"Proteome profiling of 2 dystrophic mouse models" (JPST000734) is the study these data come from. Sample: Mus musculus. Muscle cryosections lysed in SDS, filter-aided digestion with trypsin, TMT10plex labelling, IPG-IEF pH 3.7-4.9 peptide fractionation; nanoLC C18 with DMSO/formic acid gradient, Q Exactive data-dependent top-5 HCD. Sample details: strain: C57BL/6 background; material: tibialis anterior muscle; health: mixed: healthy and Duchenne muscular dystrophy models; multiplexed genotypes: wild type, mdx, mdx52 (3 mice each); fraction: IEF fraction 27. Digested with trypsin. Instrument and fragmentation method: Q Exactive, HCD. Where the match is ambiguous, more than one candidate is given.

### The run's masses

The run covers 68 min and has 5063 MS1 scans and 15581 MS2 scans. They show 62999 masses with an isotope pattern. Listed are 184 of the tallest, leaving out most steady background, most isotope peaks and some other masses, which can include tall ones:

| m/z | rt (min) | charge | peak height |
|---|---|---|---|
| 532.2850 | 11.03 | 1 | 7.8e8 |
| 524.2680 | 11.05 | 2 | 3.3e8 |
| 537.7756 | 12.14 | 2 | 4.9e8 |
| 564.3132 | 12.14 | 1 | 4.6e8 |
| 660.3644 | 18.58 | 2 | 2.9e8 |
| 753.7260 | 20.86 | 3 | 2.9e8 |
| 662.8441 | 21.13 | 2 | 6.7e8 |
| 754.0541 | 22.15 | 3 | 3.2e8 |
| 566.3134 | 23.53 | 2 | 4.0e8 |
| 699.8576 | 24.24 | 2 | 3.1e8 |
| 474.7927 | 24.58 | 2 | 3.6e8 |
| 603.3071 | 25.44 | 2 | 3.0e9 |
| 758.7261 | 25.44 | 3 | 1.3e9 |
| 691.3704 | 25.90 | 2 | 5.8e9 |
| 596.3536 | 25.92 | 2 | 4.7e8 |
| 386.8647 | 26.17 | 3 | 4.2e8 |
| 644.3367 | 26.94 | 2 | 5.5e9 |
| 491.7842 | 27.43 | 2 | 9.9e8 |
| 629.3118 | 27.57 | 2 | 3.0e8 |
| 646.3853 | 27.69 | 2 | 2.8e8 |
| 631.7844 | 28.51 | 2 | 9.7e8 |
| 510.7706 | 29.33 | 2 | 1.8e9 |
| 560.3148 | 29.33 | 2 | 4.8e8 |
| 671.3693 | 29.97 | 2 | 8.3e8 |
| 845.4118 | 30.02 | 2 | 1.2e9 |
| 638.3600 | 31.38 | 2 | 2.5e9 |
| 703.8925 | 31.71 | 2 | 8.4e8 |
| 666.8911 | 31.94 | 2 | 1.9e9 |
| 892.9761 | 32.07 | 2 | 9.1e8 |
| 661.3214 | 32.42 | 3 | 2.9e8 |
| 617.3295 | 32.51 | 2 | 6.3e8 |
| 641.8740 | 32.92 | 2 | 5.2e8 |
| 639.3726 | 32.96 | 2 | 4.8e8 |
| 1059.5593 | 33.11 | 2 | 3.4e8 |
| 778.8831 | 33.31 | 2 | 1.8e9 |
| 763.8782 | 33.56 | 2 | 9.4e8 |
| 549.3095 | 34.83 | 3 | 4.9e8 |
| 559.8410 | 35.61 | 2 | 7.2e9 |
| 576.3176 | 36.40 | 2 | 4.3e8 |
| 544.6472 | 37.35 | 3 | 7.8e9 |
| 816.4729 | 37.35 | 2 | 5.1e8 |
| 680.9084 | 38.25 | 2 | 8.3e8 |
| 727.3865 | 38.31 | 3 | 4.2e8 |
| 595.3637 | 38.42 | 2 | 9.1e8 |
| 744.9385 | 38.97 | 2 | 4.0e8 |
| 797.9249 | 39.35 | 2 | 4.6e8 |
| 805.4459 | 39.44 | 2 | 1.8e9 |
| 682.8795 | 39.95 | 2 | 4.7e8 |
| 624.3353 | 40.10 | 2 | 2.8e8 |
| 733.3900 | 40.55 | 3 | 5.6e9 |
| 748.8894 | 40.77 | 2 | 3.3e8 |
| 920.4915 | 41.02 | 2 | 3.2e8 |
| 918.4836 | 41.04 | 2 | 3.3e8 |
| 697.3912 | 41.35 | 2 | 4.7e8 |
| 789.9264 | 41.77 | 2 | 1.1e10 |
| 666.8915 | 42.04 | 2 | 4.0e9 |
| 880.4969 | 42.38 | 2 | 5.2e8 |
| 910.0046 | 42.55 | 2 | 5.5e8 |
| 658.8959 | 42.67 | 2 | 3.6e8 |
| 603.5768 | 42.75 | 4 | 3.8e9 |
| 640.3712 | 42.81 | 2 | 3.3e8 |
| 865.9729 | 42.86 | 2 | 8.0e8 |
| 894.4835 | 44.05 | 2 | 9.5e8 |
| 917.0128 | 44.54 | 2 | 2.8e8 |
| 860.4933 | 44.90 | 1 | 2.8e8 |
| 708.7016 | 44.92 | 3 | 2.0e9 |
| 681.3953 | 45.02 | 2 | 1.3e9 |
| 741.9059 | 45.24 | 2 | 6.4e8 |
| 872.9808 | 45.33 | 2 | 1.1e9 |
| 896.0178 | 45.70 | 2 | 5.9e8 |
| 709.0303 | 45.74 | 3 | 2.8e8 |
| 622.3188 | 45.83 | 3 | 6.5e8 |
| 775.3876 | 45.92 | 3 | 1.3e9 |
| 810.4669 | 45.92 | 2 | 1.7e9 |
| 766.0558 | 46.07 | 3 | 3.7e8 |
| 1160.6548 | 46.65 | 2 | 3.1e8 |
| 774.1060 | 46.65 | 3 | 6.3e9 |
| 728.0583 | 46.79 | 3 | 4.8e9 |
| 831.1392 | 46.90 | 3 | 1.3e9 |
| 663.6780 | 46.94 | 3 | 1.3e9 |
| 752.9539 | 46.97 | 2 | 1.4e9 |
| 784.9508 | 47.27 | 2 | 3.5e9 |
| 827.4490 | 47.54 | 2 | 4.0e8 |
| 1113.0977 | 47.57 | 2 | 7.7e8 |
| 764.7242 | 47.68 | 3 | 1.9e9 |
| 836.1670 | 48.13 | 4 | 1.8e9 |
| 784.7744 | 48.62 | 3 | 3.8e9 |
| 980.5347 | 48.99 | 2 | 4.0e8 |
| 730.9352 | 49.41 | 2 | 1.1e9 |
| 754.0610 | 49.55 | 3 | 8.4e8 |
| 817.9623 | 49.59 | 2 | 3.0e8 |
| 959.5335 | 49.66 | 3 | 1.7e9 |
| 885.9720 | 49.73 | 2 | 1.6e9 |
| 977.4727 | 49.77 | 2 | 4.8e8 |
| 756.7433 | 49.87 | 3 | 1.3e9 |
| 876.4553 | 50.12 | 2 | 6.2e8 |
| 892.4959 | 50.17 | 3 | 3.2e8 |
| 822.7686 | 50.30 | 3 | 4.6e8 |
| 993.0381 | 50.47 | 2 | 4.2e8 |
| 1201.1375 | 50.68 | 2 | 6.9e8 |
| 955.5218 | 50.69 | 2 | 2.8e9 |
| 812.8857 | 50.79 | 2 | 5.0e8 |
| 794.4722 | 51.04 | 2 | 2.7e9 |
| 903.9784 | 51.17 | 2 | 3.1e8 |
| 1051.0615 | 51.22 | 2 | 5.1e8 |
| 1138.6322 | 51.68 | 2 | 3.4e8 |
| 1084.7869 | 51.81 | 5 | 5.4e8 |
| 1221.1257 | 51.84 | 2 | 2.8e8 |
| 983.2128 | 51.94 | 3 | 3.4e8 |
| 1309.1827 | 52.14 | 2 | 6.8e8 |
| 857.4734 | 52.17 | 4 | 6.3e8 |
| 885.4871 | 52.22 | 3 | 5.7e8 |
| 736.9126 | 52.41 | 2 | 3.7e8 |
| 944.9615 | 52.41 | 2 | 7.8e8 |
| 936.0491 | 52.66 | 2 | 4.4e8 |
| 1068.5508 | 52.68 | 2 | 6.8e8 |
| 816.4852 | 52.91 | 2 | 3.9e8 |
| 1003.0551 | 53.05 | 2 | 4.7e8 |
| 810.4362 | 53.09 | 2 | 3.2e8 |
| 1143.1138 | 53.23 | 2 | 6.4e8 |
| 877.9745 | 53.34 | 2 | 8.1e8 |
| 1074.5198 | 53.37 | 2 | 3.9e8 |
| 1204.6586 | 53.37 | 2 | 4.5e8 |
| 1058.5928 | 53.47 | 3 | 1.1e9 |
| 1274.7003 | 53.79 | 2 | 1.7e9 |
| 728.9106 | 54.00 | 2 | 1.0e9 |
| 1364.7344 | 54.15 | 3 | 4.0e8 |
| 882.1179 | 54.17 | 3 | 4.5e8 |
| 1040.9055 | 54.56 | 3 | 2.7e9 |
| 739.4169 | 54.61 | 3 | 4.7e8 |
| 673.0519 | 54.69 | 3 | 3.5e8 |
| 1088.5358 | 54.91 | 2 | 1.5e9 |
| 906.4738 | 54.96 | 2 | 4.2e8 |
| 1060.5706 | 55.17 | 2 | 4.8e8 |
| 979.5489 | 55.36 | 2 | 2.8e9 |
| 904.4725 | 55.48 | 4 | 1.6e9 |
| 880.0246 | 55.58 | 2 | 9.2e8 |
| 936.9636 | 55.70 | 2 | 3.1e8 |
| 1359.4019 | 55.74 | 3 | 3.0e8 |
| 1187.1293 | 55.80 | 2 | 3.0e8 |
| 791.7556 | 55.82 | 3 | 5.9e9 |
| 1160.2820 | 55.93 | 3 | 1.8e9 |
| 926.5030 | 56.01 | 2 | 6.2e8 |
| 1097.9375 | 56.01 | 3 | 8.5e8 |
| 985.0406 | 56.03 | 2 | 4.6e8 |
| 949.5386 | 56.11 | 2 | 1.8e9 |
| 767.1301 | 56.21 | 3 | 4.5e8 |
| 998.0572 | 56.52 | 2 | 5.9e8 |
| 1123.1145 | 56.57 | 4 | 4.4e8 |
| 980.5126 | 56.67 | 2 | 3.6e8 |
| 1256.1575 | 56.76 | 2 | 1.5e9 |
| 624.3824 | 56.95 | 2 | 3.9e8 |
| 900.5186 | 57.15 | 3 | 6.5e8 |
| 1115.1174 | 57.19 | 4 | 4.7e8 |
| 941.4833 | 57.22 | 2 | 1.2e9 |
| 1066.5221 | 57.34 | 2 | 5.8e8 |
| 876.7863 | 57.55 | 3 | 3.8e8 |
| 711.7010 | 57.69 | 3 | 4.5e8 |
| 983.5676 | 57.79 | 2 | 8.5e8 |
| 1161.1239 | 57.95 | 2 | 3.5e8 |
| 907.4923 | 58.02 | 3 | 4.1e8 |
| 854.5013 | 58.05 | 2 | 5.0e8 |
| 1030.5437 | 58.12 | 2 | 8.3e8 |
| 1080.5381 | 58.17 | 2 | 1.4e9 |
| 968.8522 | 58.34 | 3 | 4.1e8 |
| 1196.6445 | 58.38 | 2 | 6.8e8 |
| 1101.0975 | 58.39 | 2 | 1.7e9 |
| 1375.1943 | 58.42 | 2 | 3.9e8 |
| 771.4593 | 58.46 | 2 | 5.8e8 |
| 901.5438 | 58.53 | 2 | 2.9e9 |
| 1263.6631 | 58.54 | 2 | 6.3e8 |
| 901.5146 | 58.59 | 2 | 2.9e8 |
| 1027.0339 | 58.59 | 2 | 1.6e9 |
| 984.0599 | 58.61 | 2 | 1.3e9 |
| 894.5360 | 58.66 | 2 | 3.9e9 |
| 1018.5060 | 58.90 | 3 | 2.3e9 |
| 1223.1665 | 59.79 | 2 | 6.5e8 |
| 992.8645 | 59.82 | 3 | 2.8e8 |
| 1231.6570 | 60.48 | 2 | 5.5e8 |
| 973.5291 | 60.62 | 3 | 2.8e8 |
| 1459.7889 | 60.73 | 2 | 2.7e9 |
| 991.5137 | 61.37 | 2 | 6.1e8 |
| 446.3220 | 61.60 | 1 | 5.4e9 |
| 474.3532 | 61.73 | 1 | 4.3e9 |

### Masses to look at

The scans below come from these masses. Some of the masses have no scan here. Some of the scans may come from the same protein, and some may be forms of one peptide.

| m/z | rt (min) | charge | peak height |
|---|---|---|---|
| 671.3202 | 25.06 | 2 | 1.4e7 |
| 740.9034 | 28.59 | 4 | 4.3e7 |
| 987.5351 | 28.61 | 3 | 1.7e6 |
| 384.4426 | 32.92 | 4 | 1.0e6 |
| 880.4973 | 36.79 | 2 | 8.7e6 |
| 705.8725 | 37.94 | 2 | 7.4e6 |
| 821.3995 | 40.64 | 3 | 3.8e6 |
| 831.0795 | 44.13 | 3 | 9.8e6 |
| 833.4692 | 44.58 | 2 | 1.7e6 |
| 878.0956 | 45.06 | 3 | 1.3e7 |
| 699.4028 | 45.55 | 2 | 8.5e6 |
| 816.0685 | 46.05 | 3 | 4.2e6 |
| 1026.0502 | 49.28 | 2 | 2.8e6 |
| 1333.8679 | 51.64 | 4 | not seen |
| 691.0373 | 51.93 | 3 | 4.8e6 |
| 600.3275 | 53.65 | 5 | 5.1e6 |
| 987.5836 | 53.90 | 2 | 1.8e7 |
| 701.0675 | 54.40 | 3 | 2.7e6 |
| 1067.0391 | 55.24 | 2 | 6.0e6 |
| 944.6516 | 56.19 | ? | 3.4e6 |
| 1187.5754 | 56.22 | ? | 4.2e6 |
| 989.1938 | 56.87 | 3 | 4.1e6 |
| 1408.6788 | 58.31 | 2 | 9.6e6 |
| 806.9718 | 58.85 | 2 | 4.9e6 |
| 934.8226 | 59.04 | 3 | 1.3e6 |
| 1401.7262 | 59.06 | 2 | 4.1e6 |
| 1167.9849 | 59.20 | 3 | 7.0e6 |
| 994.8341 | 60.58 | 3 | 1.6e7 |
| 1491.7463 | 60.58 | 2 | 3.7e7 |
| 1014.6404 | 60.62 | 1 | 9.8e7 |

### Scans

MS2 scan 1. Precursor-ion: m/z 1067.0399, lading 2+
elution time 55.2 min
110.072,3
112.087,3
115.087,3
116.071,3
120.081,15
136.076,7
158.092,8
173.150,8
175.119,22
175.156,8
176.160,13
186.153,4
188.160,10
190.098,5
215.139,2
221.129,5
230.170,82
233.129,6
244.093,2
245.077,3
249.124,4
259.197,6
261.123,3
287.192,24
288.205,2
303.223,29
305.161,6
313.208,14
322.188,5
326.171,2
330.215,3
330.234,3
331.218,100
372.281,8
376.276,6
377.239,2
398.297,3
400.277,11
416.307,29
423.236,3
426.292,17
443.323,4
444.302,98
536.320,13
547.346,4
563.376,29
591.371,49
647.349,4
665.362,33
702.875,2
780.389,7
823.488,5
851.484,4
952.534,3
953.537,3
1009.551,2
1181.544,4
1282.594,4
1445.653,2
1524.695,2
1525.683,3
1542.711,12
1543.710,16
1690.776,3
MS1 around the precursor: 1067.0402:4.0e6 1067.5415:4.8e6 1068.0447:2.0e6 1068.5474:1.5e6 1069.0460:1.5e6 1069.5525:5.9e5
Possible sequences: {"[+229.1629]-TLFPYTGTNEDELTFR": 0.99}
Source protein: CD2-associated protein (Cd2ap, Q9JLQ0)
Matched peaks: 112.087 imm(R-NH3), 120.081 imm(F), 136.076 imm(Y), 158.092 y1-NH3, 175.119 y1, 215.139 internal-LT, 221.129 internal-TF-CO, 230.170 cleaved tag, 233.129 internal-PY-CO, 244.093 internal-NE, 245.077 internal-ED, 249.124 internal-TF, 261.123 internal-PY, 303.223 a1, 305.161 y2-NH3, 322.188 y2, 331.218 b1, 416.307 a2, 423.236 y3, 426.292 b2-H2O, 444.302 b2, 536.320 y4, 563.376 a3, 591.371 b3, 647.349 y5-H2O, 665.362 y5, 780.389 y6, 823.488 a5, 851.484 b5, 952.534 b6, 953.537 b6+i, 1009.551 b7, 1181.544 y10, 1282.594 y11, 1445.653 y12, 1524.695 y13-H2O, 1525.683 y13-NH3, 1542.711 y13, 1543.710 y13+i

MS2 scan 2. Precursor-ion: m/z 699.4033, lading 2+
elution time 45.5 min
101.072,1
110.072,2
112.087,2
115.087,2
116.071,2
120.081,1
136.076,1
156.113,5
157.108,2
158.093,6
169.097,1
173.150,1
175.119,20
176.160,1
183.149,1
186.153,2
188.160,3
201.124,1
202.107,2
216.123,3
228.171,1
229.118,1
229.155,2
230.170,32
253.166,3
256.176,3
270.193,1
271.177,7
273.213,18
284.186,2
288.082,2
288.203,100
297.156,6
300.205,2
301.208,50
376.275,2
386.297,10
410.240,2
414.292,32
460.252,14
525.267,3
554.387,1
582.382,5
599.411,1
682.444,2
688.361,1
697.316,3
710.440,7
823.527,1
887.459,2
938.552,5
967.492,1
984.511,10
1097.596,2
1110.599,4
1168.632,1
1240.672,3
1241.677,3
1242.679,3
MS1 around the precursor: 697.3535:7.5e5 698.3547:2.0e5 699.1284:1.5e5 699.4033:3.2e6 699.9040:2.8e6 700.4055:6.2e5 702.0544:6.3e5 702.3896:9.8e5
Possible sequences: {"[+229.1629]-ALPAQLDGDLR": 0.99}
Source protein: E3 ubiquitin-protein ligase NEURL1 (Neurl1, Q923S6)
Matched peaks: 101.072 imm(Q), 112.087 imm(R-NH3), 157.108 y1-H2O, 158.093 y1-NH3, 169.097 internal-PA, 175.119 y1, 201.124 internal-LD-CO, 229.118 internal-LD, 230.170 cleaved tag, 270.193 y2-H2O, 271.177 y2-NH3, 273.213 a1, 288.082 internal-DGD, 288.203 y2, 297.156 internal-PAQ, 301.208 b1, 386.297 a2, 410.240 internal-LPAQ, 414.292 b2, 460.252 y4, 525.267 internal-PAQLD, 554.387 a4, 582.382 b4, 682.444 a5, 688.361 y6, 710.440 b5, 823.527 b6, 887.459 y8, 938.552 b7, 967.492 y9-NH3, 984.511 y9, 1097.596 y10, 1110.599 b9

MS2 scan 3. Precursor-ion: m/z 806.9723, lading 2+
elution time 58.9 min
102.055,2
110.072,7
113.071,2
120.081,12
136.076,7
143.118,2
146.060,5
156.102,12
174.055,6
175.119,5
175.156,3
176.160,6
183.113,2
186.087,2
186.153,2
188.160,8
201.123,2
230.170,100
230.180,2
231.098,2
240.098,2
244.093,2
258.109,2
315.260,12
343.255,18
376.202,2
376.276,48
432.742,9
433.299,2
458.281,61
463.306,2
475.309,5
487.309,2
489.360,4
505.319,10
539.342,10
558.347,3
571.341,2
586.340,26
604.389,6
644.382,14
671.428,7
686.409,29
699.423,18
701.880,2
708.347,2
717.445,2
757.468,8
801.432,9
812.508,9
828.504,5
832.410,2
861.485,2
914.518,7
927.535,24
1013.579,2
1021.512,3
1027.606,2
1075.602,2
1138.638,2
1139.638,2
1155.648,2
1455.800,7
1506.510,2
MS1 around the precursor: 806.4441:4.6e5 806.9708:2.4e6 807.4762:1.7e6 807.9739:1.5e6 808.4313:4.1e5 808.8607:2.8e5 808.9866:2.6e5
Possible sequences: {"[+229.1629]-LDQLIDFYK[+229.1629]": 0.99}
Source protein: Phosphatidylinositol 3,4,5-trisphosphate 5-phosphatase 1 (Inpp5d, Q9ES52)
Matched peaks: 120.081 imm(F), 136.076 imm(Y), 230.170 cleaved tag, 244.093 internal-DQ, 315.260 a1, 343.255 b1, 376.276 y1, 458.281 b2, 539.342 y2, 558.347 a3, 586.340 b3, 671.428 a4, 686.409 y3, 699.423 b4, 801.432 y4, 812.508 b5, 914.518 y5, 927.535 b6, 1027.606 y6, 1138.638 y7-NH3, 1139.638 y7-NH3+i

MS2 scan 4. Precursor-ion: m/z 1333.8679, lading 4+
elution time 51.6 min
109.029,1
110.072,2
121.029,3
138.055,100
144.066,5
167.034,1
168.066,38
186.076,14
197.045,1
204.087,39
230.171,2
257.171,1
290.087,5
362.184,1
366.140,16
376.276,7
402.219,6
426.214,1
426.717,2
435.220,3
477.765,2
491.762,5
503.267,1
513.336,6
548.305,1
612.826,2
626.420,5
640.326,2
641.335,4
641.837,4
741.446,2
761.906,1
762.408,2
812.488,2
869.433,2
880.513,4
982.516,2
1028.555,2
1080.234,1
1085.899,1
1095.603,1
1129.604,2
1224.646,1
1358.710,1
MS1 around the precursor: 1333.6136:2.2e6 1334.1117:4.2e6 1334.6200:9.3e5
Possible sequences: not identified

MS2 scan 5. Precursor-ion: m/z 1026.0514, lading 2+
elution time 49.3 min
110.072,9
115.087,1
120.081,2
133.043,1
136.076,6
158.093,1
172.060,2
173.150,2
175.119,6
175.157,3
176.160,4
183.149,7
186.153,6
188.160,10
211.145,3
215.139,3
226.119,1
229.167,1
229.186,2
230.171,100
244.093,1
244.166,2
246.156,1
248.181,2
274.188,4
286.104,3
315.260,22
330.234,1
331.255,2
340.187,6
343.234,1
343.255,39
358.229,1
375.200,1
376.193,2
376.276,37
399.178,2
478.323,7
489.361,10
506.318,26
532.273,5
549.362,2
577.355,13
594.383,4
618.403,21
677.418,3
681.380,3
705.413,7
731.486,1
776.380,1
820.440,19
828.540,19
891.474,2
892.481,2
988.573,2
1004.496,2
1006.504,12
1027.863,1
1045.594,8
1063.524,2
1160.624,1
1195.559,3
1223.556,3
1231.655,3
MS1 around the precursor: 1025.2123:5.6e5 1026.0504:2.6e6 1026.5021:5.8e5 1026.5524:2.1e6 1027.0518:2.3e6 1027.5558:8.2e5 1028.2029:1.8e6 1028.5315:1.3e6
Possible sequences: no peptide assigned

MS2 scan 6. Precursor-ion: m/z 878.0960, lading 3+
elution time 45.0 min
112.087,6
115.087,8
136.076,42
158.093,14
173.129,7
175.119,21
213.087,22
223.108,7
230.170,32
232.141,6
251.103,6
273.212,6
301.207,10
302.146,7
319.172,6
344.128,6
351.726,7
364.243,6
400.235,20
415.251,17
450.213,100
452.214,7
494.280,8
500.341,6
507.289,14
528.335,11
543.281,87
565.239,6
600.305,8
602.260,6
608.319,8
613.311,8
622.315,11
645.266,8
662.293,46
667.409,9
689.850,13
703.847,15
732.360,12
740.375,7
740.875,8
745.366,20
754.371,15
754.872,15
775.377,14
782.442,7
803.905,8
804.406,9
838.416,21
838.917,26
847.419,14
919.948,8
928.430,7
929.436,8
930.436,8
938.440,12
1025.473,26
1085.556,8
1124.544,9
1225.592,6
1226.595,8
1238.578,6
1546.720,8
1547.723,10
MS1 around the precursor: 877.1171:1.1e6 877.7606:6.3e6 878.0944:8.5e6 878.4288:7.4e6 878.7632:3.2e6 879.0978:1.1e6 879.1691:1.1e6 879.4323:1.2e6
Possible sequences: {"[+229.1629]-ANIRDNGDGTYTVSYLPDMSGR selected as M+1": 0.99}
Source protein: Filamin-C (Flnc, Q8VHX6)
Matched peaks: 112.087 imm(R-NH3), 136.076 imm(Y), 158.093 y1-NH3, 175.119 y1, 213.087 internal-PD, 223.108 internal-SY-CO, 230.170 cleaved tag, 232.141 y2, 251.103 internal-SY, 273.212 a1, 301.207 b1, 302.146 y3-NH3, 319.172 y3, 344.128 internal-PDM, 400.235 b5^2, 415.251 b2, 450.213 y4, 500.341 a3, 528.335 b3, 543.281 b8^2, 565.239 y5, 613.311 b10-H2O^2, 622.315 b10^2, 645.266 y6-NH3, 662.293 y6, 667.409 b4-NH3, 703.847 b11^2, 754.371 b12^2, 754.872 b12^2+i, 775.377 y7, 782.442 b5-NH3, 803.905 b13^2, 804.406 b13^2+i, 838.416 b14-H2O^2, 838.917 b14-H2O^2+i, 847.419 b14^2, 919.948 b15-H2O^2, 938.440 y8, 1025.473 y9, 1085.556 b8, 1124.544 y10, 1225.592 y11, 1226.595 b10-NH3, 1546.720 y14, 1547.723 y14+i

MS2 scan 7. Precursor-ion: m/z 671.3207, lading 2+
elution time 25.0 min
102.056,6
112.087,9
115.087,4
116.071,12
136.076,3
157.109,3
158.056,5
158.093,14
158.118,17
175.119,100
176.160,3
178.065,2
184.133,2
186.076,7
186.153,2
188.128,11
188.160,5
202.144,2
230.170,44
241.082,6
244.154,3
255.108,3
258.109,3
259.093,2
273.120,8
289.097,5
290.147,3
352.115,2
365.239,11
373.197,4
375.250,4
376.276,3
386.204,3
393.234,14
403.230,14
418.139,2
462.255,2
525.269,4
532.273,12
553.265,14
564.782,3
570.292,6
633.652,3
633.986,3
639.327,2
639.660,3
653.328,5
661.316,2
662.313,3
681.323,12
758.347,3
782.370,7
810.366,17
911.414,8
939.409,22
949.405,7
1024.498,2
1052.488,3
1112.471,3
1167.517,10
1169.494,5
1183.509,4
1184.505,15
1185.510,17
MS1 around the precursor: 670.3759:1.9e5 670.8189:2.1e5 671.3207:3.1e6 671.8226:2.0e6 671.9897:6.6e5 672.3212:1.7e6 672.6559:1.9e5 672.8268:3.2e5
Possible sequences: {"[+229.1629]-YC[+57.0215]QEELDR": 0.99}
Source protein: Guanylate-binding protein 6 (Gbp6, A0A0G2JDV3) (or a close relative)
Matched peaks: 102.056 imm(E), 112.087 imm(R-NH3), 136.076 imm(Y), 157.109 y1-H2O, 158.093 y1-NH3, 175.119 y1, 230.170 cleaved tag, 241.082 internal-EE-H2O, 258.109 internal-QE, 259.093 internal-EE, 273.120 y2-NH3, 289.097 internal-C[+57.0215]Q, 290.147 y2, 365.239 a1, 386.204 y3-NH3, 393.234 b1, 403.230 y3, 418.139 internal-C[+57.0215]QE, 525.269 a2, 532.273 y4, 553.265 b2, 653.328 a3, 661.316 y5, 662.313 parent-H2O^2, 681.323 b3, 782.370 a4, 810.366 b4, 911.414 a5, 939.409 b5, 949.405 y7, 1024.498 a6, 1052.488 b6, 1167.517 b7

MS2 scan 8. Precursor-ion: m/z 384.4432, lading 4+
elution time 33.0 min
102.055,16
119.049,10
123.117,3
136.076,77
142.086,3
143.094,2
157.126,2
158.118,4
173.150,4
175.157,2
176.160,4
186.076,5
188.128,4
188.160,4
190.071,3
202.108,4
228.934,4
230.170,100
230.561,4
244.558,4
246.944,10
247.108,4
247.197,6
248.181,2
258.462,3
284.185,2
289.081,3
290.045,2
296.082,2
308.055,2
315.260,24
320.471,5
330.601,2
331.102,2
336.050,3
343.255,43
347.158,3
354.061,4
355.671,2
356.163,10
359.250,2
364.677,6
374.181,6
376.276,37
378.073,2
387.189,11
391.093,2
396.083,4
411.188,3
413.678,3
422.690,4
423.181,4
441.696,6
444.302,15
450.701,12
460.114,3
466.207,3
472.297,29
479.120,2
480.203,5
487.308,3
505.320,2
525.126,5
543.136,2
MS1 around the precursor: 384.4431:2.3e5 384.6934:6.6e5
Possible sequences: {"[+229.1629]-LEYGDNAEK[+229.1629], carrying a calcium ion in place of two protons (+37.947 Da) at an undetermined site": 0.90}
Source protein: RNA transcription, translation and transport factor protein (RTRAF, Q9CQE8)
Matched peaks: 102.055 imm(E), 136.076 imm(Y), 230.170 cleaved tag, 315.260 a1, 343.255 b1, 359.250 y1-NH3, 376.276 y1, 396.083 internal-GD[+37.9469]NA, 413.678 y5-NH3^2, 441.696 y6-H2O^2, 444.302 a2, 450.701 y6^2, 472.297 b2, 487.308 y2-H2O, 505.320 y2

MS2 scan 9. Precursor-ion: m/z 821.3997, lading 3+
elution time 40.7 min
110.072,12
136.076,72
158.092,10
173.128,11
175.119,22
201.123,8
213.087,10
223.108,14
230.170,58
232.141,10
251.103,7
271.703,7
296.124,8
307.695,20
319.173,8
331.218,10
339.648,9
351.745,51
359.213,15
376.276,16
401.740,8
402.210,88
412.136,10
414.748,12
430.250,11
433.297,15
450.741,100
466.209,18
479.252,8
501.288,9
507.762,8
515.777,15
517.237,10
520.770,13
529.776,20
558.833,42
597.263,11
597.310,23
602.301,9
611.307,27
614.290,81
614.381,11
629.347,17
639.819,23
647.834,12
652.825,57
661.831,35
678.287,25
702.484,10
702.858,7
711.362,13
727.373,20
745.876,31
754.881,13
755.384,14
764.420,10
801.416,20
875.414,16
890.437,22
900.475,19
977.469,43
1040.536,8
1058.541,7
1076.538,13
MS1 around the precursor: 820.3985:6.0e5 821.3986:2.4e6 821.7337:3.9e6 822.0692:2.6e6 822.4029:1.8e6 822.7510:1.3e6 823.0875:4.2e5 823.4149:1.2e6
Possible sequences: {"[+229.1629]-IRDNGDGTYTVSYLPDM[+15.9949]SGR": 0.99}
Source protein: Filamin-C (Flnc, Q8VHX6)
Matched peaks: 136.076 imm(Y), 158.092 y1-NH3, 173.128 internal-TV-CO, 175.119 y1, 201.123 internal-TV, 213.087 internal-PD, 223.108 internal-SY-CO, 230.170 cleaved tag, 232.141 y2, 251.103 internal-SY, 307.695 b3^2, 319.173 y3, 339.648 y6^2, 402.210 y4-CH4SO, 450.741 b6^2, 466.209 y4, 479.252 b7^2, 517.237 y5-CH4SO, 520.770 b8-H2O^2, 529.776 b8^2, 602.301 b9-H2O^2, 611.307 b9^2, 614.290 y6-CH4SO, 614.381 b3, 652.825 b10-H2O^2, 661.831 b10^2, 678.287 y6, 702.858 b11-NH3^2, 711.362 b11^2, 727.373 y7-CH4SO, 745.876 b12-H2O^2, 754.881 b12^2, 755.384 b12^2+i, 890.437 y8-CH4SO, 900.475 b6, 977.469 y9-CH4SO, 1040.536 b8-H2O, 1058.541 b8, 1076.538 y10-CH4SO

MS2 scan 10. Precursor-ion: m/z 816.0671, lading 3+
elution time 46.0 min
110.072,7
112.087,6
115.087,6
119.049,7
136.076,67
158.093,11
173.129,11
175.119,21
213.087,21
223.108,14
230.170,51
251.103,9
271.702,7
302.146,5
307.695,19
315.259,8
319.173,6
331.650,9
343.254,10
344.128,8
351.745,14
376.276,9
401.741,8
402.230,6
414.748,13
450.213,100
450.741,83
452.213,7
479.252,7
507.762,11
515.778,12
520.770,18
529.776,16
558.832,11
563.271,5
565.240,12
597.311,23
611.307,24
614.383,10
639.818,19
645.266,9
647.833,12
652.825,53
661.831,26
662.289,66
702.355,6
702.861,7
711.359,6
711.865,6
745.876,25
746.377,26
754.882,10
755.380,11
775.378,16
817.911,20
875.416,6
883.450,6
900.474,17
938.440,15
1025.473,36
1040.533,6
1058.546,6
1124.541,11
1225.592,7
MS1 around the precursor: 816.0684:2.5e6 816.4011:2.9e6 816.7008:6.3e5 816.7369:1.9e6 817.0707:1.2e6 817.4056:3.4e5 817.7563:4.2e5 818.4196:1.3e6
Against scan 9, this peptide measures about 16.00 Da lighter. The peaks in common include that scan's b8, b8^2, b9^2, b10^2, b11^2, b12^2, y1 and y3. Moved by the same mass, divided by the ion's charge: that scan's y4 to 450.213, y6 to 662.289, y6^2 to 331.650.
Possible sequences: {"[+229.1629]-IRDNGDGTYTVSYLPDMSGR": 0.99}
Source protein: Filamin-C (Flnc, Q8VHX6)
Matched peaks: 112.087 imm(R-NH3), 136.076 imm(Y), 158.093 y1-NH3, 175.119 y1, 213.087 internal-PD, 223.108 internal-SY-CO, 230.170 cleaved tag, 251.103 internal-SY, 302.146 y3-NH3, 307.695 b3^2, 315.259 a1, 319.173 y3, 331.650 y6^2, 343.254 b1, 344.128 internal-PDM, 450.213 y4, 450.741 b6^2, 479.252 b7^2, 520.770 b8-H2O^2, 529.776 b8^2, 565.240 y5, 611.307 b9^2, 614.383 b3, 645.266 y6-NH3, 652.825 b10-H2O^2, 661.831 b10^2, 662.289 y6, 702.355 b11-H2O^2, 702.861 b11-H2O^2+i, 711.359 b11^2, 711.865 b11^2+i, 745.876 b12-H2O^2, 746.377 b12-H2O^2+i, 754.882 b12^2, 755.380 b12^2+i, 775.378 y7, 883.450 b6-NH3, 900.474 b6, 938.440 y8, 1025.473 y9, 1040.533 b8-H2O, 1058.546 b8, 1124.541 y10, 1225.592 y11

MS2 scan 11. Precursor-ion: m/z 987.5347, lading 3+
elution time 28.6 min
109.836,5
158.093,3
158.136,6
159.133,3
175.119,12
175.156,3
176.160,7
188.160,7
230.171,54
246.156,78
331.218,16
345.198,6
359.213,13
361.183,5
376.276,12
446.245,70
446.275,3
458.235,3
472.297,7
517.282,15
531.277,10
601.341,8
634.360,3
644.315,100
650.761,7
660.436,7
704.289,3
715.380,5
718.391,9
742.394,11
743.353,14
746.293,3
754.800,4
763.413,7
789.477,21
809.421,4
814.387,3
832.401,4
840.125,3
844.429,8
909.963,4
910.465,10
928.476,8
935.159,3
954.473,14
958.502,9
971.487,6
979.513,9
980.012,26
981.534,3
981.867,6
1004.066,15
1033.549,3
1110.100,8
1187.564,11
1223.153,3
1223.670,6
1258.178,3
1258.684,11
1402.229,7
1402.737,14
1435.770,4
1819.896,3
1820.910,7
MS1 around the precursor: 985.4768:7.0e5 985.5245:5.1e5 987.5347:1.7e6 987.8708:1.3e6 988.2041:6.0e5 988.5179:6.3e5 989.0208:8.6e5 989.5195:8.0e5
Possible sequences: {"[+229.1629]-TDAPQPDVK[+229.1629]DEEGK[+229.1629]EEEK[+229.1629]": 0.99}
Source protein: Calnexin (Canx, P35564)
Matched peaks: 230.171 cleaved tag, 331.218 b1, 376.276 y1, 446.245 b2, 517.282 b3, 634.360 y3, 718.391 y8^2, 742.394 b5, 954.473 b7, 981.534 parent-H2O^3, 981.867 parent-NH3^3, 1004.066 y11^2, 1110.100 y13^2, 1258.178 y16^2, 1435.770 y8

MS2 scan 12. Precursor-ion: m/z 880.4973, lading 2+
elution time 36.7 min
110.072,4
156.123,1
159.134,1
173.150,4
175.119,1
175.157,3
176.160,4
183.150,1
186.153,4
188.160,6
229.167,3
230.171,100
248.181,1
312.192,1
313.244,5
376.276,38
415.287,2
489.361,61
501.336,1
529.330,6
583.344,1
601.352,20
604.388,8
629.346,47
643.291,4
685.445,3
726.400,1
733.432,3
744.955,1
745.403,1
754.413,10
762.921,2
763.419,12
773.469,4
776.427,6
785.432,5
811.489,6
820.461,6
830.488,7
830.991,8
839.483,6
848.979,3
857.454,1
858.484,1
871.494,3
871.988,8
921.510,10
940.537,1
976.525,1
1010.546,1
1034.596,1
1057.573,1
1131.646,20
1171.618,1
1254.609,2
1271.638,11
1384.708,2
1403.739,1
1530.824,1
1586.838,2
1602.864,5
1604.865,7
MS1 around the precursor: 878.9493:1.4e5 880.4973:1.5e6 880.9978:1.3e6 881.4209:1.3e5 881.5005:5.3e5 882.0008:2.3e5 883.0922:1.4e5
Possible sequences: {"[+229.1629]-NGK[+100.0160]PITSEDIK[+229.1629]": 0.85}
Source protein: ATP-dependent 6-phosphofructokinase, muscle type (Pfkm, P47857)
Matched peaks: 230.171 cleaved tag, 312.192 internal-PIT, 376.276 y1, 489.361 y2, 601.352 a3, 604.388 y3, 629.346 b3, 643.291 internal-PITSED, 726.400 b4, 733.432 y4, 811.489 a5, 820.461 y5, 839.483 b5, 871.494 parent-H2O^2, 871.988 parent-NH3^2, 921.510 y6, 940.537 b6, 1010.546 b7-NH3, 1034.596 y7, 1131.646 y8, 1254.609 b9-NH3, 1271.638 b9, 1384.708 b10

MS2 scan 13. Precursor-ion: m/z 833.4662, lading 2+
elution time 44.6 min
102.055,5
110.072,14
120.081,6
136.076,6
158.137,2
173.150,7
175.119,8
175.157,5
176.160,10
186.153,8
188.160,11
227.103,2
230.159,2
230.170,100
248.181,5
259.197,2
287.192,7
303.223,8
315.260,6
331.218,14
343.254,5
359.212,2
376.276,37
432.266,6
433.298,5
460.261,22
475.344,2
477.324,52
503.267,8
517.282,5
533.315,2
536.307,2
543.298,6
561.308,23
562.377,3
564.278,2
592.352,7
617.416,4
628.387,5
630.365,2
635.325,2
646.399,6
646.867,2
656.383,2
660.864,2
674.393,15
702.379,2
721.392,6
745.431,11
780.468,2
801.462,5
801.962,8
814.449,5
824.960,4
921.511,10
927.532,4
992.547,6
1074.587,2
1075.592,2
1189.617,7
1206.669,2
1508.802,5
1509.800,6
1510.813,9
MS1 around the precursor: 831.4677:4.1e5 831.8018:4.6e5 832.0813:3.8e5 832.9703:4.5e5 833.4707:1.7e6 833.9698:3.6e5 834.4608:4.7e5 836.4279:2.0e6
Possible sequences: {"[+229.1629]-TETLASLEDTK[+229.1629]": 0.90}
Source protein: CAP-Gly domain-containing linker protein 1 (Clip1, Q922J3)
Matched peaks: 102.055 imm(E), 230.170 cleaved tag, 303.223 a1, 331.218 b1, 376.276 y1, 432.266 a2, 460.261 b2, 477.324 y2, 533.315 a3, 543.298 b3-H2O, 561.308 b3, 592.352 y3, 646.399 a4, 656.383 b4-H2O, 674.393 b4, 721.392 y4, 745.431 b5, 814.449 b6-H2O, 824.960 parent-NH3^2, 921.511 y6, 927.532 b7-H2O, 992.547 y7, 1074.587 b8, 1075.592 b8+i, 1189.617 b9, 1206.669 y9

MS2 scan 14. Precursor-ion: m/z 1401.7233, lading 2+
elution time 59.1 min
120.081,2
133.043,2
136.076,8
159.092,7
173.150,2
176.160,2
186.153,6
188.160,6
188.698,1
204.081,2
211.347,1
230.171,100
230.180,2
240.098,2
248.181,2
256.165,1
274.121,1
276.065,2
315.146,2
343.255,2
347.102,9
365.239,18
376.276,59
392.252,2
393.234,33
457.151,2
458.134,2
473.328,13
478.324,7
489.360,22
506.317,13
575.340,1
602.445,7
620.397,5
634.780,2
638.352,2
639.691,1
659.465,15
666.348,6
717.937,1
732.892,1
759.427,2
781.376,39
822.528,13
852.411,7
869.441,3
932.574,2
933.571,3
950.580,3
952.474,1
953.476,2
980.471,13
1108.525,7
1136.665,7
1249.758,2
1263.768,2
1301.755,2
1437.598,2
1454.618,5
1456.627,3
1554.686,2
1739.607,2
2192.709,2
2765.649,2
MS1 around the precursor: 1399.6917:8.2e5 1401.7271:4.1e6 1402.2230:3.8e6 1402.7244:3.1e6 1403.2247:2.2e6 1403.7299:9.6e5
Possible sequences: {"[+229.1629]-YLC[+57.0215]DAQQC[+57.0215]ADVIWQYGLLK[+229.1629]": 0.99}
Source protein: Glutathione S-transferase LANCL1 (Lancl1, O89112)
Matched peaks: 133.043 imm(C(cam)), 136.076 imm(Y), 159.092 imm(W), 230.171 cleaved tag, 274.121 internal-LC[+57.0215], 276.065 internal-C[+57.0215]D, 315.146 internal-WQ, 347.102 internal-C[+57.0215]DA, 365.239 a1, 376.276 y1, 393.234 b1, 478.324 a2, 489.360 y2, 506.317 b2, 602.445 y3, 638.352 a3, 659.465 y4, 666.348 b3, 759.427 y11-NH3^2, 781.376 b4, 822.528 y5, 852.411 b5, 950.580 y6, 952.474 a6, 980.471 b6, 1108.525 b7, 1136.665 y7, 1249.758 y8, 1437.598 b10-NH3, 1454.618 b10

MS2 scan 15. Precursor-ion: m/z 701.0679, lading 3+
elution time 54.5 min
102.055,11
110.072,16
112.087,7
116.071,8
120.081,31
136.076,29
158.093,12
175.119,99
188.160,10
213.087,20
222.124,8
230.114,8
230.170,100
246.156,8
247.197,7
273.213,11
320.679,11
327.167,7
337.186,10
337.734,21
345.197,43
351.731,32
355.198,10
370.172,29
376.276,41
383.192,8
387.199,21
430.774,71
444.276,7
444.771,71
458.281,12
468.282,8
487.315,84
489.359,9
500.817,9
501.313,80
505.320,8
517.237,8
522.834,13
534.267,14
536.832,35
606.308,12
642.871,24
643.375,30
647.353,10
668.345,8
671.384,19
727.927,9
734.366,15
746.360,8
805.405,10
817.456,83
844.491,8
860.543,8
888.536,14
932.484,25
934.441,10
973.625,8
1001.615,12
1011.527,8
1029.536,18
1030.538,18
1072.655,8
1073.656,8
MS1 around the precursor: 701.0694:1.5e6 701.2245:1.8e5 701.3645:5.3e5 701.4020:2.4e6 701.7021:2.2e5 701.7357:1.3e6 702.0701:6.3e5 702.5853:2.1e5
Possible sequences: {"[+229.1629]-DK[+229.1629]WLAPDGLIFPDR": 0.99}
Source protein: Protein arginine N-methyltransferase 1 (Prmt1, Q9JIF0)
Matched peaks: 112.087 imm(R-NH3), 120.081 imm(F), 158.093 y1-NH3, 175.119 y1, 213.087 internal-PD, 230.170 cleaved tag, 345.197 b1, 351.731 b2^2, 370.172 y3-NH3, 383.192 internal-PDGL, 387.199 y3, 444.771 b3^2, 501.313 b4^2, 517.237 y4-NH3, 534.267 y4, 536.832 b5^2, 642.871 b7^2, 643.375 b7^2+i, 647.353 y5, 671.384 b8^2, 727.927 b9^2, 817.456 y7, 860.543 a3, 888.536 b3, 932.484 y8, 973.625 a4, 1001.615 b4, 1011.527 y9-H2O, 1029.536 y9, 1030.538 y9+i, 1072.655 b5, 1073.656 b5+i

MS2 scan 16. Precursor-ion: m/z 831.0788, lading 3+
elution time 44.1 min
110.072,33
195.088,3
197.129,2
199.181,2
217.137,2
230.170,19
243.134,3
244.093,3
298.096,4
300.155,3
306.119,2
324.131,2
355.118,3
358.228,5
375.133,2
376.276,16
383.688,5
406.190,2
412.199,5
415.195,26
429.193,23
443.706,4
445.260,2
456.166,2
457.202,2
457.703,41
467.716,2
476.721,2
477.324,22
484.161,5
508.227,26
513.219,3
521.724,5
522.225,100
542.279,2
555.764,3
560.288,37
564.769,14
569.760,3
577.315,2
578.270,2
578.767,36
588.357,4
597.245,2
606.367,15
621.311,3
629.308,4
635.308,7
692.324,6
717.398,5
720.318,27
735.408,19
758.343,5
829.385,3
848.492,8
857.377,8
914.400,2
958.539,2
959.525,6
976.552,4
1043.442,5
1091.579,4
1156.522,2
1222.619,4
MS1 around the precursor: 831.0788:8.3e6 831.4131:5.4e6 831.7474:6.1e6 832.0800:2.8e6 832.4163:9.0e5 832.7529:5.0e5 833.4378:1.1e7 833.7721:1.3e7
Possible sequences: {"[+229.1629]-QSDC[+57.0215]HGEIIMDQLEETK[+229.1629]": 0.99}
Source protein: CD59A glycoprotein (Cd59a, O55186)
Matched peaks: 110.072 imm(H), 195.088 internal-HG, 230.170 cleaved tag, 243.134 internal-EI, 244.093 internal-DQ, 298.096 internal-C[+57.0215]H, 300.155 internal-GEI, 306.119 internal-HGE-H2O, 324.131 internal-HGE, 355.118 internal-C[+57.0215]HG, 358.228 b1, 375.133 internal-MDQ, 376.276 y1, 429.193 b5^2, 445.260 b2, 457.703 b6^2, 477.324 y2, 484.161 internal-C[+57.0215]HGE, 513.219 b7-H2O^2, 522.225 b7^2, 542.279 b3-H2O, 560.288 b3, 569.760 b8-H2O^2, 578.767 b8^2, 588.357 y3-H2O, 606.367 y3, 635.308 b9^2, 692.324 a4, 717.398 y4-H2O, 720.318 b4, 735.408 y4, 758.343 b11^2, 829.385 a5, 848.492 y5, 857.377 b5, 914.400 b6, 958.539 y6-H2O, 959.525 y6-NH3, 976.552 y6, 1043.442 b7, 1091.579 y7, 1156.522 b8, 1222.619 y8

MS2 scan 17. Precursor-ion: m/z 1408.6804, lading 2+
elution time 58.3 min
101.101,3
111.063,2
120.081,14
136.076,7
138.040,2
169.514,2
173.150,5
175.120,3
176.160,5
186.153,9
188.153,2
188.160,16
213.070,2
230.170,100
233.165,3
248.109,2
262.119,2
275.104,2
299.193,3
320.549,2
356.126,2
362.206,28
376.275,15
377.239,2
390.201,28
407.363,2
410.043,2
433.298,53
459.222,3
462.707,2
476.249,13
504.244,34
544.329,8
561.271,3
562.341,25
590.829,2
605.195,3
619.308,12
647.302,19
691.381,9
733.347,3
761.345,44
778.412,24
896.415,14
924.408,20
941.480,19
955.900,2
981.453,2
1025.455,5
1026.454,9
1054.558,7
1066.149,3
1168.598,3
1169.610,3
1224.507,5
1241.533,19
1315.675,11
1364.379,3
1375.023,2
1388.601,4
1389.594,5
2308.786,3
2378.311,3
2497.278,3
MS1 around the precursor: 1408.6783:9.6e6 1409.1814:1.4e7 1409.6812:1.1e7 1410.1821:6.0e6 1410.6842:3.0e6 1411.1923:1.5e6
Possible sequences: {"[+229.1629]-C[+57.0215]NE[+14.0157]NYTTDFIFNLYSEEGK[+229.1629]": 0.90}
Source protein: ATP-dependent 6-phosphofructokinase, muscle type (Pfkm, P47857)
Matched peaks: 120.081 imm(F), 136.076 imm(Y), 230.170 cleaved tag, 262.119 internal-FN, 362.206 a1, 376.275 y1, 390.201 b1, 433.298 y2, 476.249 a2, 504.244 b2, 544.329 y3-H2O, 562.341 y3, 619.308 a3, 647.302 b3, 691.381 y4, 733.347 a4, 761.345 b4, 778.412 y5, 896.415 a5, 924.408 b5, 941.480 y6, 1025.455 b6, 1054.558 y7, 1168.598 y8, 1169.610 y8+i, 1224.507 b8-NH3, 1241.533 b8, 1315.675 y9, 1388.601 b9, 1389.594 b9+i

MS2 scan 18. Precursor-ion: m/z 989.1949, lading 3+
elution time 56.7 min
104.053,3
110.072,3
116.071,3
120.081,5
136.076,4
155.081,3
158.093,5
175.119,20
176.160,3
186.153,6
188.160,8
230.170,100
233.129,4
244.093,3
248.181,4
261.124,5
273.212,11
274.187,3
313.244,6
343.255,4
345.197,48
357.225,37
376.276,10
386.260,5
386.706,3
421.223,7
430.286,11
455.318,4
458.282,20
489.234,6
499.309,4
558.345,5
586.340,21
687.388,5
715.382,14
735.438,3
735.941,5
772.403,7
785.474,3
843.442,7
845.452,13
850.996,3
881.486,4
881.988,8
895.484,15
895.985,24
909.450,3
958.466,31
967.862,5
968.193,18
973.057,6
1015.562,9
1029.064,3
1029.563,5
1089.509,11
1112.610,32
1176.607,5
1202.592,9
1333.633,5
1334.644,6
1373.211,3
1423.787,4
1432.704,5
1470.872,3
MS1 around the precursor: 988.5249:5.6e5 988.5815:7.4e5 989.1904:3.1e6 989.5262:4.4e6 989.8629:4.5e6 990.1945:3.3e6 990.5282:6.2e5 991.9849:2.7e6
Possible sequences: {"[+229.1629]-DIQEGADMLMVK[+229.1629]PGLPYLDM[+15.9949]VR": 0.99}
Source protein: Delta-aminolevulinic acid dehydratase (Alad, P10518)
Matched peaks: 104.053 imm(M), 136.076 imm(Y), 158.093 y1-NH3, 175.119 y1, 230.170 cleaved tag, 244.093 internal-GAD, 274.187 y2, 345.197 b1, 357.225 y3-CH4SO, 421.223 y3, 430.286 a2, 458.282 b2, 489.234 internal-PYLD, 558.345 a3, 586.340 b3, 687.388 a4, 715.382 b4, 772.403 b5, 843.442 b6, 845.452 y7-CH4SO, 895.484 b12^2, 895.985 b12^2+i, 909.450 y7, 958.466 b7, 967.862 parent-CH4SO^3, 1015.562 y9-CH4SO, 1029.064 b15^2, 1029.563 b15^2+i, 1089.509 b8, 1112.610 y10-CH4SO, 1176.607 y10, 1202.592 b9, 1333.633 b10, 1334.644 b10+i, 1432.704 b11

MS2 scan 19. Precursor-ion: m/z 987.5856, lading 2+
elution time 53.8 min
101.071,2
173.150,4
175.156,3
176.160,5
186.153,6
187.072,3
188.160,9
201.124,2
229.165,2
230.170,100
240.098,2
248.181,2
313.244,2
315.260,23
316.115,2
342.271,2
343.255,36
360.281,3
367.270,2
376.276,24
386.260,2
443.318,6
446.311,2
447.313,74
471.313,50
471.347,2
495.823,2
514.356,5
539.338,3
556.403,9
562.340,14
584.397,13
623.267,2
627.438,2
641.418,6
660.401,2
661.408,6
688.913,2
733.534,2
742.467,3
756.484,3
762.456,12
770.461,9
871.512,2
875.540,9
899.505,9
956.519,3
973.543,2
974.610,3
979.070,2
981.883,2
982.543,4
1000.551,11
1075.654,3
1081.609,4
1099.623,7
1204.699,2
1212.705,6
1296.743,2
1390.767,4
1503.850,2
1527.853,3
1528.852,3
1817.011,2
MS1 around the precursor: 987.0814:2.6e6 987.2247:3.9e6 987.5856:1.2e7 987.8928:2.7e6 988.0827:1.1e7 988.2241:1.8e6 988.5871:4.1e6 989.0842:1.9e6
Possible sequences: {"[+229.1629]-IQIGEETVITVDAK[+229.1629]": 0.99}
Source protein: Filamin-C (Flnc, Q8VHX6)
Matched peaks: 101.071 imm(Q), 187.072 internal-GE, 201.124 internal-TV, 230.170 cleaved tag, 315.260 a1, 316.115 internal-GEE, 343.255 b1, 376.276 y1, 443.318 a2, 447.313 y2, 471.313 b2, 556.403 a3, 562.340 y3, 584.397 b3, 641.418 b4, 661.408 y4, 742.467 a5, 762.456 y5, 770.461 b5, 871.512 a6, 875.540 y6, 899.505 b6, 974.610 y7, 979.070 parent-NH3^2, 982.543 b7-H2O, 1000.551 b7, 1075.654 y8, 1081.609 b8-H2O, 1099.623 b8, 1204.699 y9, 1212.705 b9, 1390.767 y11, 1503.850 y12, 1527.853 b12, 1528.852 b12+i

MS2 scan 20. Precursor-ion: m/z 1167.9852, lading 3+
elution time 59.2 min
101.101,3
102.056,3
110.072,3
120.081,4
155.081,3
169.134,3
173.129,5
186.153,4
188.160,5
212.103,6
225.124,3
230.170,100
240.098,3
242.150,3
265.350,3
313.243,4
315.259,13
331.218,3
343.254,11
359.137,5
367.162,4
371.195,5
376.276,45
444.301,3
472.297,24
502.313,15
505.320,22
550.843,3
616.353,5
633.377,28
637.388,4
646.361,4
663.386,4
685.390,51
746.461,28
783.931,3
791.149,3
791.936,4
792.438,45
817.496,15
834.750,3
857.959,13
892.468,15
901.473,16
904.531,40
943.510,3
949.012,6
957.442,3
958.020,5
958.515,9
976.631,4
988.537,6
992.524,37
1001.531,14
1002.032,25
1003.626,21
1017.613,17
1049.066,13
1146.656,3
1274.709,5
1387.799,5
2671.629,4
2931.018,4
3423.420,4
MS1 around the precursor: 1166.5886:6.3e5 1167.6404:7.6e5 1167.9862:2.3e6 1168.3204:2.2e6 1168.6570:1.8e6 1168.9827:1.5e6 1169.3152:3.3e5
Possible sequences: {"[+229.1629]-LESSK[+229.1629]PPGDVDMSLSLLQEISALQEK[+229.1629]": 0.99}
Source protein: CAP-Gly domain-containing linker protein 1 (Clip1, Q922J3)
Matched peaks: 102.056 imm(E), 155.081 internal-PG, 230.170 cleaved tag, 242.150 internal-LQ, 315.259 a1, 343.254 b1, 367.162 internal-PPGD, 371.195 internal-LQE, 376.276 y1, 444.301 a2, 472.297 b2, 502.313 b5^2, 505.320 y2, 550.843 b6^2, 616.353 y3-NH3, 633.377 y3, 646.361 b4, 685.390 b9^2, 746.461 y4, 783.931 b11-NH3^2, 792.438 b11^2, 817.496 y5, 857.959 b12^2, 892.468 b13-H2O^2, 901.473 b13^2, 904.531 y6, 949.012 b14-H2O^2, 958.020 b14^2, 958.515 b14^2+i, 992.524 b15-H2O^2, 1001.531 b15^2, 1002.032 b15^2+i, 1003.626 b5, 1017.613 y7, 1049.066 b16-H2O^2, 1146.656 y8, 1274.709 y9, 1387.799 y10

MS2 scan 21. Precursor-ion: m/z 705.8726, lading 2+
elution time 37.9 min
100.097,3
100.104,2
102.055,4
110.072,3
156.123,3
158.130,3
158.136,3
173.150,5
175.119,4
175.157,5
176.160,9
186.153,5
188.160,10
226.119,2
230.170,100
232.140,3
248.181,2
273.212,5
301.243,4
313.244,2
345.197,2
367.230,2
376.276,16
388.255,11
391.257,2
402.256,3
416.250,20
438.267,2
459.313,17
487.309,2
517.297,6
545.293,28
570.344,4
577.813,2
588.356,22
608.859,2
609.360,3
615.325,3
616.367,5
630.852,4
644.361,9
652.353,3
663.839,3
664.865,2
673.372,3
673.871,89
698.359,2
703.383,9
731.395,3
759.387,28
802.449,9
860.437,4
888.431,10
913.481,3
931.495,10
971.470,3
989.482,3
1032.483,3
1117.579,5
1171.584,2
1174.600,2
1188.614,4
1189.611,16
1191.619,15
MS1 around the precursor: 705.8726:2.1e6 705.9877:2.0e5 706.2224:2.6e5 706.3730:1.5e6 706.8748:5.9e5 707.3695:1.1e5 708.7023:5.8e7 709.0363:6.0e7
Possible sequences: {"[+229.1629]-WEVDEM[+15.9949]K[+229.1629]": 0.99}
Source protein: Calnexin (Canx, P35564)
Matched peaks: 102.055 imm(E), 230.170 cleaved tag, 376.276 y1, 388.255 a1, 416.250 b1, 459.313 y2-CH4SO, 517.297 a2, 545.293 b2, 588.356 y3-CH4SO, 616.367 a3, 644.361 b3, 652.353 y3, 673.871 parent-CH4SO^2, 703.383 y4-CH4SO, 731.395 a4, 759.387 b4, 802.449 y5-CH4SO, 860.437 a5, 888.431 b5, 931.495 y6-CH4SO, 971.470 b6-CH4SO

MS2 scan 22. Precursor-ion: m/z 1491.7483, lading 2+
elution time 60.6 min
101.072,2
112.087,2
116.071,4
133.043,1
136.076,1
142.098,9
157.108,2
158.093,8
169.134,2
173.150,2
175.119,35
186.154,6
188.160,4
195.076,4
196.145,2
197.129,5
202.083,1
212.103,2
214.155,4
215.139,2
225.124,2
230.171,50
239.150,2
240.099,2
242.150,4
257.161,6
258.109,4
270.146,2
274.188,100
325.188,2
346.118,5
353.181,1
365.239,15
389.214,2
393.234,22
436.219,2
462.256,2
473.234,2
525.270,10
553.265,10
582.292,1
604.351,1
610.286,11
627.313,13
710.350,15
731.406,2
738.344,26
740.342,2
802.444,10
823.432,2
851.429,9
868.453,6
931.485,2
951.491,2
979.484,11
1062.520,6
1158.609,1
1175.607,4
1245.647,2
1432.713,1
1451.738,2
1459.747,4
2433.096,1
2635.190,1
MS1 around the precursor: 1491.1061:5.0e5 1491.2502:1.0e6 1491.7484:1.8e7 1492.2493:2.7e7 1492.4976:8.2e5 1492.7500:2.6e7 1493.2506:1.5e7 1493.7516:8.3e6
Possible sequences: {"[+229.1629]-YC[+57.0215]GQLQM[+15.9949]IQEQISNLEAQITDVR": 0.99}
Source protein: Keratin, type I cytoskeletal 9 (KRT9, P35527, Homo sapiens) (or a close relative), a common contaminant
Matched peaks: 101.072 imm(Q), 112.087 imm(R-NH3), 133.043 imm(C(cam)), 136.076 imm(Y), 157.108 y1-H2O, 158.093 y1-NH3, 175.119 y1, 197.129 internal-IT-H2O, 202.083 internal-SN, 214.155 internal-QL-CO, 215.139 internal-IT, 230.171 cleaved tag, 240.099 internal-QE-H2O, 242.150 internal-QL, 257.161 y2-NH3, 258.109 internal-QE, 274.188 y2, 346.118 internal-C[+57.0215]GQ, 365.239 a1, 389.214 y3, 393.234 b1, 473.234 y4-NH3, 525.270 a2, 553.265 b2, 582.292 a3, 610.286 b3, 710.350 a4, 731.406 y6, 738.344 b4, 802.444 y7, 823.432 a5, 851.429 b5, 931.485 y8, 951.491 a6, 979.484 b6, 1062.520 b7-CH4SO, 1158.609 y10, 1175.607 b8-CH4SO, 1245.647 y11, 1432.713 b10-CH4SO, 1459.747 parent-CH4SO^2

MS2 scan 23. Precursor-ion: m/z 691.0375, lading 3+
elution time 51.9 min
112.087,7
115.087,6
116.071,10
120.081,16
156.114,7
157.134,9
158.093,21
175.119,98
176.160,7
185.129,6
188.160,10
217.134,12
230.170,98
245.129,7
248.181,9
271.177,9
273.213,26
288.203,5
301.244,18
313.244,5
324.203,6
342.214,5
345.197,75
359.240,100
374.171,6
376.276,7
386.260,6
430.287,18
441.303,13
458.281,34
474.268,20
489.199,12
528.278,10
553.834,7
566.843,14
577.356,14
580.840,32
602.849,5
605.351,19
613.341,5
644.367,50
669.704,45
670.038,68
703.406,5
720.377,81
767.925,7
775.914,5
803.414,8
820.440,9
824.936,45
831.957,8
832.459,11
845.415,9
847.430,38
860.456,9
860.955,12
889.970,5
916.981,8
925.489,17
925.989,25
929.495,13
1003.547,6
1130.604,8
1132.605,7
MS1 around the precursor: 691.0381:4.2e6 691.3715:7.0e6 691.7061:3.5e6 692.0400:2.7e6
Possible sequences: {"[+229.1629]-DLFDM[+15.9949]K[+229.1629]PFEDALR": 0.99}
Source protein: SHC-transforming protein 1 (Shc1, P98083) (or a close relative)
Matched peaks: 112.087 imm(R-NH3), 120.081 imm(F), 157.134 internal-AL-CO, 158.093 y1-NH3, 175.119 y1, 185.129 internal-AL, 217.134 internal-PF-CO, 230.170 cleaved tag, 245.129 internal-PF, 271.177 y2-NH3, 288.203 y2, 342.214 y3-NH3, 345.197 b1, 359.240 y3, 374.171 internal-PFE, 430.287 a2, 458.281 b2, 474.268 y4, 489.199 internal-PFED, 577.356 a3, 602.849 y8^2, 605.351 b3, 669.704 parent-CH4SO^3, 670.038 parent-CH4SO^3+i, 720.377 b4, 803.414 b5-CH4SO, 847.430 y7

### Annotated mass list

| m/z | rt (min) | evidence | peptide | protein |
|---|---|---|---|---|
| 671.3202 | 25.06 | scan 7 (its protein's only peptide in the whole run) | [+229.1629]-YC[+57.0215]QEELDR | Gbp6 (or a close relative) (rests on one peptide) |
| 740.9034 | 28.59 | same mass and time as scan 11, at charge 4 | [+229.1629]-TDAPQPDVK[+229.1629]DEEGK[+229.1629]EEEK[+229.1629] | Canx |
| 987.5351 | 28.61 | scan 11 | [+229.1629]-TDAPQPDVK[+229.1629]DEEGK[+229.1629]EEEK[+229.1629] | Canx |
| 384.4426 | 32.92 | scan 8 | [+229.1629]-LEYGDNAEK[+229.1629], carrying a calcium ion in place of two protons (+37.947 Da) at an undetermined site | RTRAF |
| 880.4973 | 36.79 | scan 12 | [+229.1629]-NGK[+100.0160]PITSEDIK[+229.1629] | Pfkm |
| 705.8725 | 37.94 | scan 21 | [+229.1629]-WEVDEM[+15.9949]K[+229.1629] | Canx |
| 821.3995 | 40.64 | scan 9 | [+229.1629]-IRDNGDGTYTVSYLPDM[+15.9949]SGR | Flnc |
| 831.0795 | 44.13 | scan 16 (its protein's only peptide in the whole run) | [+229.1629]-QSDC[+57.0215]HGEIIMDQLEETK[+229.1629] | Cd59a (rests on one peptide) |
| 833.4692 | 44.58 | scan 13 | [+229.1629]-TETLASLEDTK[+229.1629] | Clip1 |
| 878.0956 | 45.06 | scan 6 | [+229.1629]-ANIRDNGDGTYTVSYLPDMSGR selected as M+1 | Flnc |
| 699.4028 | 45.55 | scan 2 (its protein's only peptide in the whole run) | [+229.1629]-ALPAQLDGDLR | Neurl1 (rests on one peptide) |
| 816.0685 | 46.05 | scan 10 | [+229.1629]-IRDNGDGTYTVSYLPDMSGR | Flnc |
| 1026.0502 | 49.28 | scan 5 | no label | - |
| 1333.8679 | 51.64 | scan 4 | no label | - |
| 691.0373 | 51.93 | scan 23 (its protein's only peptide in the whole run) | [+229.1629]-DLFDM[+15.9949]K[+229.1629]PFEDALR | Shc1 (or a close relative) (rests on one peptide) |
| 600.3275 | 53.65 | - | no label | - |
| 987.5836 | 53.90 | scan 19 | [+229.1629]-IQIGEETVITVDAK[+229.1629] | Flnc |
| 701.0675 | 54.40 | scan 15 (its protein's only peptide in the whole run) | [+229.1629]-DK[+229.1629]WLAPDGLIFPDR | Prmt1 (rests on one peptide) |
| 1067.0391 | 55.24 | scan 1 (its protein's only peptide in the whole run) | [+229.1629]-TLFPYTGTNEDELTFR | Cd2ap (rests on one peptide) |
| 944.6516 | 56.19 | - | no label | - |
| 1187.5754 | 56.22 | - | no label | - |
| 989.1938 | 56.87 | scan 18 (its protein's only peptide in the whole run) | [+229.1629]-DIQEGADMLMVK[+229.1629]PGLPYLDM[+15.9949]VR | Alad (rests on one peptide) |
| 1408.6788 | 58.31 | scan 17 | [+229.1629]-C[+57.0215]NE[+14.0157]NYTTDFIFNLYSEEGK[+229.1629] | Pfkm |
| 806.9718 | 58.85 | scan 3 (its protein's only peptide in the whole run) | [+229.1629]-LDQLIDFYK[+229.1629] | Inpp5d (rests on one peptide) |
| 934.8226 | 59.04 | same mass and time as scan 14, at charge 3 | [+229.1629]-YLC[+57.0215]DAQQC[+57.0215]ADVIWQYGLLK[+229.1629] | Lancl1 |
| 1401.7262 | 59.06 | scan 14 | [+229.1629]-YLC[+57.0215]DAQQC[+57.0215]ADVIWQYGLLK[+229.1629] | Lancl1 |
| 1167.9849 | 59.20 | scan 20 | [+229.1629]-LESSK[+229.1629]PPGDVDMSLSLLQEISALQEK[+229.1629] | Clip1 |
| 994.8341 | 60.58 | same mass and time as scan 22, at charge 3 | [+229.1629]-YC[+57.0215]GQLQM[+15.9949]IQEQISNLEAQITDVR | KRT9 of Homo sapiens (or a close relative), a contaminant |
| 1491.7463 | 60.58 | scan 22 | [+229.1629]-YC[+57.0215]GQLQM[+15.9949]IQEQISNLEAQITDVR | KRT9 of Homo sapiens (or a close relative), a contaminant |
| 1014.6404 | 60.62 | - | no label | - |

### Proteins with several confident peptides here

- Scans 6, 9, 10 and 19: 3 peptides of Filamin-C (Flnc, Q8VHX6). These scans cover residues 1589-1610 and 1659-1672 of its 2726 residues.
- Scans 11 and 21: 2 peptides of Calnexin (Canx, P35564). These scans cover residues 105-111 and 518-535 of its 591 residues.
- Scans 12 and 17: 2 peptides of ATP-dependent 6-phosphofructokinase, muscle type (Pfkm, P47857). These scans cover residues 270-280 and 631-649 of its 780 residues.
- Scans 13 and 20: 2 peptides of CAP-Gly domain-containing linker protein 1 (Clip1, Q922J3). These scans cover residues 486-511 and 1056-1066 of its 1391 residues.